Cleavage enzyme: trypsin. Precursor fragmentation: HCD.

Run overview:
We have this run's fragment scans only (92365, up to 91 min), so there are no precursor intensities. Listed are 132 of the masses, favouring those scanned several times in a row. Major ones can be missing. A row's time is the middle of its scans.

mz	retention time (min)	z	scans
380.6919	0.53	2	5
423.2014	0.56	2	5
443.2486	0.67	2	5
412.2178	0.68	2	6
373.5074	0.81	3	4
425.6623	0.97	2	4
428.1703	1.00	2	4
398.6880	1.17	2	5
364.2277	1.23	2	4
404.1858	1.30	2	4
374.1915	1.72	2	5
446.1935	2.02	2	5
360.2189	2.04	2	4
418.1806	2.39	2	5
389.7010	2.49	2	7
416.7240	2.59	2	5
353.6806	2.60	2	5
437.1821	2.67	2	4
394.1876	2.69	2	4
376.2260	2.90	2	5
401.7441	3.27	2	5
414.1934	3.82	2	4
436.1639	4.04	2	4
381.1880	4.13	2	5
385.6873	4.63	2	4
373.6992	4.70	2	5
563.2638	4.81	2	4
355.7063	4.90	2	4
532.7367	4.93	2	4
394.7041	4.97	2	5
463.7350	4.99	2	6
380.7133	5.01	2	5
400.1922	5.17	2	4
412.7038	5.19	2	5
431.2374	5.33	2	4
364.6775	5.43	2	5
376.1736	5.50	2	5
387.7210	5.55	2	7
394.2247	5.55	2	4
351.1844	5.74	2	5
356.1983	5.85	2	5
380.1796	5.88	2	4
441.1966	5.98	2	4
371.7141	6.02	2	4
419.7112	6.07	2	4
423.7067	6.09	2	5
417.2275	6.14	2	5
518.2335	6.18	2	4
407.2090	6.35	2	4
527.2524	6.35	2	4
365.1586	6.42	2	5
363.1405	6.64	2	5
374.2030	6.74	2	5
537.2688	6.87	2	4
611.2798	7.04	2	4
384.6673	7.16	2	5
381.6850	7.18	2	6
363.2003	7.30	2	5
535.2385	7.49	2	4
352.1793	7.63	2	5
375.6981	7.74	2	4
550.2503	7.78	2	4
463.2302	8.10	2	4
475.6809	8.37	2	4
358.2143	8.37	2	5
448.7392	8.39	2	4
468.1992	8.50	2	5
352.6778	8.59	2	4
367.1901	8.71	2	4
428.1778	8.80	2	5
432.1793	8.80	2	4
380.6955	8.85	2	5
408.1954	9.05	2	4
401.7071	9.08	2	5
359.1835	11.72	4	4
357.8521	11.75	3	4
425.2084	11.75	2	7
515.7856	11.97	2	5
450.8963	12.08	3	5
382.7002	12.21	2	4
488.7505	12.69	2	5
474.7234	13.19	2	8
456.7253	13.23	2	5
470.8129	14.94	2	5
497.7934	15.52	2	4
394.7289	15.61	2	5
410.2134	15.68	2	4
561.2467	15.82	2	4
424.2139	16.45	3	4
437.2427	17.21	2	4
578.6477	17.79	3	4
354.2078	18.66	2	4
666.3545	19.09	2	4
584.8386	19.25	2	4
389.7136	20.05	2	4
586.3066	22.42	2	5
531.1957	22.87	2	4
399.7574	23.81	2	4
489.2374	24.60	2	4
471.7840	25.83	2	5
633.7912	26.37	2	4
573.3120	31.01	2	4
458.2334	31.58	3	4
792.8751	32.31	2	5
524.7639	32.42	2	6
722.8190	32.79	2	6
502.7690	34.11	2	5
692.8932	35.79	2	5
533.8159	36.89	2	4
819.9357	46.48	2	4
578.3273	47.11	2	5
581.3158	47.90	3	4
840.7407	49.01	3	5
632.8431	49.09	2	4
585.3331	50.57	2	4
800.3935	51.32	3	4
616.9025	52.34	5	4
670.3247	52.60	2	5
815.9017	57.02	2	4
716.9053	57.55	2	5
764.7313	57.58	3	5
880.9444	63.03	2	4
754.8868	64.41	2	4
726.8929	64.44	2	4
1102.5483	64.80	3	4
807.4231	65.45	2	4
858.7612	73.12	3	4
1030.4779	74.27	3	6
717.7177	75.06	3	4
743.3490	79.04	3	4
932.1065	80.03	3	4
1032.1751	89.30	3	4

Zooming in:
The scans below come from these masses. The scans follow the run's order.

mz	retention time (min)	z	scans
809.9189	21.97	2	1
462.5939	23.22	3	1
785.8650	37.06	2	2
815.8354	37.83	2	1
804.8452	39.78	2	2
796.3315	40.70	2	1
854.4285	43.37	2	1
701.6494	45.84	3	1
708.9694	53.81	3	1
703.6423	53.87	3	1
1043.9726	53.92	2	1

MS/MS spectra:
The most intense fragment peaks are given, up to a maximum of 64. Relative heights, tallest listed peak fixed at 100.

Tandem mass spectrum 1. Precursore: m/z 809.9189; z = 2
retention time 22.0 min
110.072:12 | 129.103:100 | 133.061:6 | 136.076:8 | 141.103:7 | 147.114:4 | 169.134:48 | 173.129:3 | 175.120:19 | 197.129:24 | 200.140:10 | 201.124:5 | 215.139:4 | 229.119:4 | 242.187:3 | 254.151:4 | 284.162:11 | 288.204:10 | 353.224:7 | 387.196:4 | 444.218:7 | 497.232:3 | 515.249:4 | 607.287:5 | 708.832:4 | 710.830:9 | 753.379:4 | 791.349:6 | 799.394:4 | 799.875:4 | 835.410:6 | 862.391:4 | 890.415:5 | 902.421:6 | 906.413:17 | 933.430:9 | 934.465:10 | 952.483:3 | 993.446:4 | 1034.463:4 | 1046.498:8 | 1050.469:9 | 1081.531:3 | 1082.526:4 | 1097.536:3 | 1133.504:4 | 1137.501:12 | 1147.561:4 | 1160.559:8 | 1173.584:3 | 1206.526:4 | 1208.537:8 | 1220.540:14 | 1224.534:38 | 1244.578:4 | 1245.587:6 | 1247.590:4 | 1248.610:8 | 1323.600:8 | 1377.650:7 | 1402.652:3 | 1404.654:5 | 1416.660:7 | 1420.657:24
Peak annotations: [(175.120, "y1"), (862.391, "y7"), (933.430, "y8"), (1147.561, "y10"), (1248.610, "y11"), (1377.650, "y12"), (753.379, "y13(2+)"), (242.187, "b2"), (515.249, "y9-NH3(2+)")]
Likeliest peptide: IKETTLAQDDEISR (good)

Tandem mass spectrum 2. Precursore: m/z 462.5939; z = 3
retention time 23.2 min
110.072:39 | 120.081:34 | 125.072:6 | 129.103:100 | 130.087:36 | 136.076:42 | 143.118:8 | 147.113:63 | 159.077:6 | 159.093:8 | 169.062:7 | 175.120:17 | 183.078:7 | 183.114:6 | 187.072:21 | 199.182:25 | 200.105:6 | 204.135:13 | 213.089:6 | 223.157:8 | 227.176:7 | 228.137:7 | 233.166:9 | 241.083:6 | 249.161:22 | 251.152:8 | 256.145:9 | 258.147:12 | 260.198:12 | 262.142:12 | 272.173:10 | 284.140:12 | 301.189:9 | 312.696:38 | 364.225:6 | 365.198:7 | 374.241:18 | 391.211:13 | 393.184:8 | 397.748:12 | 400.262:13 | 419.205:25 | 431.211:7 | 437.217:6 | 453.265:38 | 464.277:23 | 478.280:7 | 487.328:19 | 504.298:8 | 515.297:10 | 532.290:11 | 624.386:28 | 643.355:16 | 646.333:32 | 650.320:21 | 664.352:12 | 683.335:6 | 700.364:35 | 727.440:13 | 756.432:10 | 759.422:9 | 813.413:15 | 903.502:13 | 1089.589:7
Peak annotations: [(175.120, "y1"), (272.173, "y2"), (400.262, "y3"), (515.297, "y4"), (258.147, "y4(2+)"), (643.355, "y5"), (756.432, "y6"), (903.502, "y7"), (1089.589, "y8"), (183.114, "b2-NH3"), (120.081, "immonium F"), (159.093, "immonium W")]
Likeliest peptide: KAPWFIQDKPR (good)

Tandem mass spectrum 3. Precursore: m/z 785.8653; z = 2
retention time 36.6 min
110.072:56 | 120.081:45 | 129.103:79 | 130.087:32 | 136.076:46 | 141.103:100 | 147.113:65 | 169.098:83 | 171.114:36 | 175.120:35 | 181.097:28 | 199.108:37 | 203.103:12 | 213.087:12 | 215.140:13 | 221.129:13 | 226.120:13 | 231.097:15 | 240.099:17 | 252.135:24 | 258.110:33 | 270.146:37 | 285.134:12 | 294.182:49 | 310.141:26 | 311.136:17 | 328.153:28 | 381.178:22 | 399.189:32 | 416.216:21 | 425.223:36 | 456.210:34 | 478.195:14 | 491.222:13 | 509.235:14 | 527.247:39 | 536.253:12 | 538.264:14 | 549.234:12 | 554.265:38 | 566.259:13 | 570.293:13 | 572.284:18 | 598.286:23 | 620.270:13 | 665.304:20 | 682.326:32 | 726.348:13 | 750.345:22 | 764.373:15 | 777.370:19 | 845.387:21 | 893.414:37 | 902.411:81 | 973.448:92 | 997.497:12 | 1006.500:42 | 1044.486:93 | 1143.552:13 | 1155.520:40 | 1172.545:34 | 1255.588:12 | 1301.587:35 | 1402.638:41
Peak annotations: [(147.113, "y1"), (294.182, "y2"), (425.223, "y3"), (554.265, "y4"), (682.326, "y5"), (845.387, "y6"), (902.411, "y7"), (973.448, "y8"), (1044.486, "y9"), (1172.545, "y10"), (1301.587, "y11"), (1402.638, "y12"), (750.345, "y13(2+)"), (169.098, "b2"), (270.146, "b3"), (399.189, "b4"), (527.247, "b5"), (598.286, "b6"), (726.348, "b8"), (129.103, "y1-H2O"), (130.087, "y1-NH3"), (536.253, "y4-H2O"), (665.304, "y5-NH3"), (1155.520, "y10-NH3"), (252.135, "b3-H2O"), (381.178, "b4-H2O"), (509.235, "b5-H2O"), (141.103, "a2"), (570.293, "a6"), (171.114, "internal-PT-CO"), (181.097, "internal-PT-H2O"), (199.108, "internal-PT"), (203.103, "internal-TE-CO"), (213.087, "internal-TE-H2O"), (231.097, "internal-TE"), (240.099, "internal-EQ-H2O"), (258.110, "internal-EQ"), (310.141, "internal-PTE-H2O"), (328.153, "internal-PTE"), (456.210, "internal-PTEQ"), (478.195, "internal-GYQE"), (120.081, "immonium F"), (136.076, "immonium Y")]
Likeliest peptide: APTEQAAGYQEMFK (firm)

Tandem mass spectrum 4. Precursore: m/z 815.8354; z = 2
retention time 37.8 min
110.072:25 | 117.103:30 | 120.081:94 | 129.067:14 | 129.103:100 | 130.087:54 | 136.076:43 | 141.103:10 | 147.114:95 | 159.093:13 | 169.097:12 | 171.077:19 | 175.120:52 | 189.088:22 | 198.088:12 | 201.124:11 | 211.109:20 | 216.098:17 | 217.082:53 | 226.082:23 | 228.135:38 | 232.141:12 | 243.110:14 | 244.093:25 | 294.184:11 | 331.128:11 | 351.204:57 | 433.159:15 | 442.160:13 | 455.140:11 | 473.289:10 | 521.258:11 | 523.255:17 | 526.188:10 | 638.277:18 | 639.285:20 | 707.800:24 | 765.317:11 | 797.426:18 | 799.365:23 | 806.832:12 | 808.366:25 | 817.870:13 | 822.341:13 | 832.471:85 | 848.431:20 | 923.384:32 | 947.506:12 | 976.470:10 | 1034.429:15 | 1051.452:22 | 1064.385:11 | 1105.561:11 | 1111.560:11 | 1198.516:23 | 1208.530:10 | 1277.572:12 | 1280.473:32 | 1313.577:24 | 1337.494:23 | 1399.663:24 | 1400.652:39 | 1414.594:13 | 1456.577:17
Peak annotations: [(147.114, "y1"), (294.184, "y2"), (351.204, "y3"), (822.341, "y7"), (923.384, "y8"), (1051.452, "y9"), (1198.516, "y10"), (1414.594, "y12"), (707.800, "y12(2+)"), (765.317, "y13(2+)"), (217.082, "b2"), (433.159, "b4"), (1280.473, "b11"), (1337.494, "b12"), (129.103, "y1-H2O"), (130.087, "y1-NH3"), (1034.429, "y9-NH3"), (189.088, "a2"), (806.832, "prec-H2O(2+)"), (120.081, "immonium F"), (136.076, "immonium Y")]
Likeliest peptide: TDTDFQTYNGDGFK, carrying a sodium ion in place of a proton (+21.982 Da) at an undetermined site (good)

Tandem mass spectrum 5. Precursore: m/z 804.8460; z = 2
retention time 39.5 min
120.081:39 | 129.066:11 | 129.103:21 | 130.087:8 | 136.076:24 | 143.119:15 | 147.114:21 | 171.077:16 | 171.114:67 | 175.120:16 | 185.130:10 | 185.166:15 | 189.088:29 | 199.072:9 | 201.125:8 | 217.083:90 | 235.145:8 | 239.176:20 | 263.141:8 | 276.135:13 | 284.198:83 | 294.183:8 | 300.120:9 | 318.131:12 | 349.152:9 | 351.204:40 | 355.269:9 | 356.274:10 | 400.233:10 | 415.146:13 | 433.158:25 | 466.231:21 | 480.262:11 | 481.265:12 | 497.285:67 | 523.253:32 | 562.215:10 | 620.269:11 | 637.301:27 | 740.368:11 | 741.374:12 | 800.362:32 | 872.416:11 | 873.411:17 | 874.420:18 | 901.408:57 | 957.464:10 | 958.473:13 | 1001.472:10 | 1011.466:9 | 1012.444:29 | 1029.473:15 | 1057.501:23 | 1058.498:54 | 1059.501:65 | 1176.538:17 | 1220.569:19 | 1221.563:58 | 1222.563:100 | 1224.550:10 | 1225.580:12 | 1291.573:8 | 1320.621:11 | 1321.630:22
Against scan 4, this peptide measures about 21.98 Da lighter. Shared peaks include scan 4's b2, b4, y1, y2 and y3. Shifted by that mass: scan 4's y7 to 800.362, y8 to 901.408, y9 to 1029.473, y10 to 1176.538.
Peak annotations: [(147.114, "y1"), (294.183, "y2"), (351.204, "y3"), (466.231, "y4"), (523.253, "y5"), (637.301, "y6"), (800.362, "y7"), (901.408, "y8"), (1029.473, "y9"), (1176.538, "y10"), (1291.573, "y11"), (217.083, "b2"), (318.131, "b3"), (433.158, "b4"), (129.103, "y1-H2O"), (130.087, "y1-NH3"), (620.269, "y6-NH3"), (1011.466, "y9-H2O"), (1012.444, "y9-NH3"), (199.072, "b2-H2O"), (300.120, "b3-H2O"), (415.146, "b4-H2O"), (562.215, "b5-H2O"), (189.088, "a2"), (120.081, "immonium F"), (136.076, "immonium Y")]
Likeliest peptide: TDTDFQTYNGDGFK (firm)

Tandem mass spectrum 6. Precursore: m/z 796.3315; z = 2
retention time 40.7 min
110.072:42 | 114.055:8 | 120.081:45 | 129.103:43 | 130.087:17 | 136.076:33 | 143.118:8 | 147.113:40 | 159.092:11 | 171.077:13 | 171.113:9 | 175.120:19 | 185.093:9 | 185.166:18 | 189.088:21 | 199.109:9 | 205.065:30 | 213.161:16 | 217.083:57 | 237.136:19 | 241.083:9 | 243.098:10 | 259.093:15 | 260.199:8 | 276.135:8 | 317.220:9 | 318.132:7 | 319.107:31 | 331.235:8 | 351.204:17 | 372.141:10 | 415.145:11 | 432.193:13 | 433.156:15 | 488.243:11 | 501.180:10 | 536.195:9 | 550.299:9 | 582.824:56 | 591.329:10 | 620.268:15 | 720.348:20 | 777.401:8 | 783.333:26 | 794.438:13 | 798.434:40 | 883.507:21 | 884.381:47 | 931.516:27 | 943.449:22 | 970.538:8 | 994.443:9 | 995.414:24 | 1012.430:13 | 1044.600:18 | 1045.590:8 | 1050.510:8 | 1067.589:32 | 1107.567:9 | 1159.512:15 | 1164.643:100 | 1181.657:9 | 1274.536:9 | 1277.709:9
Relative to scan 5, this peptide measures about 17.03 Da lighter. The peaks in common include that scan's b2, b3, b4, y1 and y3. Shifted by that mass: scan 5's y6 to 620.268, y7 to 783.333, y8 to 884.381, y10 to 1159.512, y11 to 1274.536.
Peak annotations: [(147.113, "y1"), (351.204, "y3"), (620.268, "y6"), (783.333, "y7"), (884.381, "y8"), (1159.512, "y10"), (1274.536, "y11"), (217.083, "b2"), (318.132, "b3"), (433.156, "b4"), (129.103, "y1-H2O"), (130.087, "y1-NH3"), (995.414, "y9-NH3"), (415.145, "b4-H2O"), (189.088, "a2"), (120.081, "immonium F"), (136.076, "immonium Y")]
Likeliest peptide: TDTDFQTYN(-17.03)GDGFK (fair)

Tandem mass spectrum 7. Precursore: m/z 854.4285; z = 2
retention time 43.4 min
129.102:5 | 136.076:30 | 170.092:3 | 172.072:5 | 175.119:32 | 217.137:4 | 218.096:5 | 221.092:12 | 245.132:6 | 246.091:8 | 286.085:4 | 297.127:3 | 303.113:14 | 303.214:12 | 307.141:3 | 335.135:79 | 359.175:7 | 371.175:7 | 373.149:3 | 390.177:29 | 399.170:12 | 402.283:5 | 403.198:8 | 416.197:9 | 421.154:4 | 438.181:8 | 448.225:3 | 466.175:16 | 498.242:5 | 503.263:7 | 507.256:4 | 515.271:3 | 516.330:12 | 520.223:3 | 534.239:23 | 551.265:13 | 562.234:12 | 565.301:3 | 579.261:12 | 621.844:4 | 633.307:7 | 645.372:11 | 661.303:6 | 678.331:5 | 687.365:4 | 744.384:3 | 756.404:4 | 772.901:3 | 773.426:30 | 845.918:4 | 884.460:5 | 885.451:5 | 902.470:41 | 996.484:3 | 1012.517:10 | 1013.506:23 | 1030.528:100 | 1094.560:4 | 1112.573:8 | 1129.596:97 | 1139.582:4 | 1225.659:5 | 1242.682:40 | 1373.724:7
Peak annotations: [(175.119, "y1"), (303.214, "y2"), (402.283, "y3"), (516.330, "y4"), (645.372, "y5"), (773.426, "y6"), (902.470, "y7"), (1030.528, "y8"), (1129.596, "y9"), (565.301, "y9(2+)"), (1242.682, "y10"), (621.844, "y10(2+)"), (1373.724, "y11"), (687.365, "y11(2+)"), (744.384, "y12(2+)"), (772.901, "y13(2+)"), (221.092, "b2"), (335.135, "b3"), (466.175, "b4"), (579.261, "b5"), (678.331, "b6"), (756.404, "y6-NH3"), (884.460, "y7-H2O"), (885.451, "y7-NH3"), (1012.517, "y8-H2O"), (1013.506, "y8-NH3"), (507.256, "y8-NH3(2+)"), (1112.573, "y9-NH3"), (1225.659, "y10-NH3"), (562.234, "b5-NH3"), (661.303, "b6-NH3"), (307.141, "a3"), (438.181, "a4"), (551.265, "a5"), (845.918, "prec-NH3(2+)"), (172.072, "internal-GN"), (217.137, "internal-ML-CO"), (218.096, "internal-NM-CO"), (245.132, "internal-ML"), (246.091, "internal-NM"), (303.113, "internal-GNM"), (359.175, "internal-NML"), (416.197, "internal-GNML"), (136.076, "immonium Y")]
Likeliest peptide: YGNMLVQEQENVKR (firm)

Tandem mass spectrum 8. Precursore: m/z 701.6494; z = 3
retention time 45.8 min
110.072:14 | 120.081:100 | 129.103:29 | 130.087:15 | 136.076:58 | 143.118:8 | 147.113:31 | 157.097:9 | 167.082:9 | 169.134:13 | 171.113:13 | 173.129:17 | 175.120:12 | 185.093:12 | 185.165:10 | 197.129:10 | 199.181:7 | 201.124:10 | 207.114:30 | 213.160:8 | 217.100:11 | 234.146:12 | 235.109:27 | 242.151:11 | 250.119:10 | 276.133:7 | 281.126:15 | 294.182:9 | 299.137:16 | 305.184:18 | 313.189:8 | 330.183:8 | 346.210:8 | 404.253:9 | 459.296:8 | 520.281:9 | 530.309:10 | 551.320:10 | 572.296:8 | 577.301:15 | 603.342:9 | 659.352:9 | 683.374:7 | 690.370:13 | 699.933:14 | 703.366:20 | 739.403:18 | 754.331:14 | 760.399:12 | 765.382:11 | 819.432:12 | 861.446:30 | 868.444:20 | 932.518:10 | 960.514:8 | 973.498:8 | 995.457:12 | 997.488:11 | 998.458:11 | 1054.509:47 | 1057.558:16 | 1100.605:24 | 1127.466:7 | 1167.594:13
Peak annotations: [(175.120, "y1"), (530.309, "y4"), (659.352, "y5"), (330.183, "y5(2+)"), (760.399, "y6"), (861.446, "y7"), (960.514, "y8"), (1057.558, "y9"), (520.281, "y9-H2O(2+)"), (250.119, "a2"), (136.076, "immonium Y")]
Likeliest peptide: NYVDM(+15.99)DEYPVTTELQNR (good)
Apparently also in the isolation window: FSLGEESTFVASK, 2+, precursor 701.35. Ions: y1 147.113, y2 234.146, b2 235.109, y3 305.184, y4 404.253, y5 551.320, y7 739.403, y8 868.444, y9 997.488, b9 998.458, y10 1054.509, y11 1167.594

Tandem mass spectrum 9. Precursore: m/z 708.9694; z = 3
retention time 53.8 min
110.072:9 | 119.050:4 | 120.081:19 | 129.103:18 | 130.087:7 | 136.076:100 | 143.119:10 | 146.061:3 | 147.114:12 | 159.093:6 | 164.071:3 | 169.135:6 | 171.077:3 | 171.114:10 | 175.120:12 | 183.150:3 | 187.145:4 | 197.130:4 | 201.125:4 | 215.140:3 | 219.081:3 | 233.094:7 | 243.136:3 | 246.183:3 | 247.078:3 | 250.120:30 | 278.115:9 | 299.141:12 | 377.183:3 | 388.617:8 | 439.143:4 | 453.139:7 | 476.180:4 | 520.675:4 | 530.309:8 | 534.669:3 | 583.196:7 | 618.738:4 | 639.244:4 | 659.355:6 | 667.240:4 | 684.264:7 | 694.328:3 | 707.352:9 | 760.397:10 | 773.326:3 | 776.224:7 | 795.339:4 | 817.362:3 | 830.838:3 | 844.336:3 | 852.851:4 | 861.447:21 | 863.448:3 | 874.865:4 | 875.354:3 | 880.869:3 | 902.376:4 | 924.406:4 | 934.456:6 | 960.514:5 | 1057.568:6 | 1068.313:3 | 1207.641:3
Compared with scan 8, the neutral mass is about 21.96 Da heavier. The peaks in common include scan 8's y1, y4, y5, y6, y7, y8 and y9.
Peak annotations: [(175.120, "y1"), (530.309, "y4"), (659.355, "y5"), (760.397, "y6"), (861.447, "y7"), (960.514, "y8"), (1057.568, "y9"), (817.362, "y13(2+)"), (874.865, "y14(2+)"), (924.406, "y15(2+)"), (278.115, "b2"), (377.183, "b3"), (250.120, "a2"), (169.135, "internal-PV-CO"), (197.130, "internal-PV"), (201.125, "internal-VT"), (215.140, "internal-EL-CO"), (219.081, "internal-DM-CO"), (243.136, "internal-EL"), (247.078, "internal-DM"), (136.076, "immonium Y")]
Likeliest peptide: NYVDMDEYPVTTELQNR and a potassium ion in place of a proton (+37.956 Da), position not fixed by the fragments (good)

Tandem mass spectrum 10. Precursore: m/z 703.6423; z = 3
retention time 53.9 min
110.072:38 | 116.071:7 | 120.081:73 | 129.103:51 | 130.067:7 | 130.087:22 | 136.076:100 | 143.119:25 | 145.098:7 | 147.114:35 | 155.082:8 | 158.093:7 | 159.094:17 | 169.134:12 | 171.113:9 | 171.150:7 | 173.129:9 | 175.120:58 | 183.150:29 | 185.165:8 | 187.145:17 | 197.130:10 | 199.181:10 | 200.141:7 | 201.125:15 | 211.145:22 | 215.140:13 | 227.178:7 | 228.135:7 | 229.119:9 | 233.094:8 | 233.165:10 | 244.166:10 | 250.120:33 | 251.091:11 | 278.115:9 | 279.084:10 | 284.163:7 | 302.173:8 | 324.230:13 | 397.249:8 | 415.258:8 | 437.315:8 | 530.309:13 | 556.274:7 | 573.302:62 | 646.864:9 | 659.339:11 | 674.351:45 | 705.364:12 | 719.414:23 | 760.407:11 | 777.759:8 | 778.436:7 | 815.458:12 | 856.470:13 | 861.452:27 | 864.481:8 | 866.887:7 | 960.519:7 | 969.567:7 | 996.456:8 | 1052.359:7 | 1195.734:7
Compared with scan 8, the neutral mass is about 5.98 Da heavier. Shared peaks include that scan's y1, y4, y6, y7 and y8.
Peak annotations: [(175.120, "y1"), (530.309, "y4"), (760.407, "y6"), (861.452, "y7"), (960.519, "y8"), (866.887, "y14(2+)"), (278.115, "b2"), (1052.359, "b8"), (158.093, "y1-NH3"), (250.120, "a2"), (284.163, "internal-VTT-H2O"), (302.173, "internal-VTT"), (136.076, "immonium Y")]
Likeliest peptide: NYVDMDEYPVTTELQNR and a sodium ion in place of a proton (+21.982 Da), position not fixed by the fragments (good)

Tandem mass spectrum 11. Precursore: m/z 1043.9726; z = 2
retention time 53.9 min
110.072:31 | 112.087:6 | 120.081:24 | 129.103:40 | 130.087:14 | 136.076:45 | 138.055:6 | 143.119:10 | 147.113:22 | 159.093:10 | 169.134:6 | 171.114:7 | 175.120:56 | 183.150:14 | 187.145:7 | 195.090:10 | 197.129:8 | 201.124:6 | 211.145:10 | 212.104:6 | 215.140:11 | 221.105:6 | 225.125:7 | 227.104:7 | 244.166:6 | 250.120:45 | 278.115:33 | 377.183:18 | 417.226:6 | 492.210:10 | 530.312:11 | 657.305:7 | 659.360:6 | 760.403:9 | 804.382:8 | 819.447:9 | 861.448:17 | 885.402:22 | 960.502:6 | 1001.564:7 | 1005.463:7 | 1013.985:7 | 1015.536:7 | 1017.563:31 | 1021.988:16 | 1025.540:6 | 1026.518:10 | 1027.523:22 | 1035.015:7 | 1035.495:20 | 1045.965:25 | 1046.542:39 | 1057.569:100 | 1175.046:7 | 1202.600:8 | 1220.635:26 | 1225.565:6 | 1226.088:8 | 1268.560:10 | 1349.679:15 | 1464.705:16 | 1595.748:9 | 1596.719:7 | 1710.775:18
Relative to scan 8, the neutral mass is about 16.00 Da lighter. The peaks in common include scan 8's y1, y4, y6, y7 and y9.
Peak annotations: [(175.120, "y1"), (417.226, "y3"), (530.312, "y4"), (760.403, "y6"), (861.448, "y7"), (1057.569, "y9"), (1220.635, "y10"), (1349.679, "y11"), (1464.705, "y12"), (1595.748, "y13"), (1710.775, "y14"), (278.115, "b2"), (377.183, "b3"), (492.210, "b4"), (250.120, "a2"), (169.134, "internal-PV-CO"), (197.129, "internal-PV"), (201.124, "internal-VT"), (112.087, "immonium R-NH3"), (136.076, "immonium Y")]
Likeliest peptide: NYVDMDEYPVTTELQNR (firm)

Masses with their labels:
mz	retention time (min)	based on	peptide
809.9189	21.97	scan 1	IKETTLAQDDEISR
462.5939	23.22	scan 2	KAPWFIQDKPR
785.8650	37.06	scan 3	APTEQAAGYQEMFK
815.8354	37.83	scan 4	TDTDFQTYNGDGFK + a sodium ion in place of a proton (+21.982 Da) (site open)
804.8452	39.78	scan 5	TDTDFQTYNGDGFK
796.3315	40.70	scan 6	TDTDFQTYN(-17.03)GDGFK (uncertain)
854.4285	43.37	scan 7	YGNMLVQEQENVKR
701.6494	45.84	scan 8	NYVDM(+15.99)DEYPVTTELQNR
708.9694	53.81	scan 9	NYVDMDEYPVTTELQNR + a potassium ion in place of a proton (+37.956 Da) (site open)
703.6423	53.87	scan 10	NYVDMDEYPVTTELQNR and a sodium ion in place of a proton (+21.982 Da), position not fixed by the fragments
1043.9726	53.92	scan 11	NYVDMDEYPVTTELQNR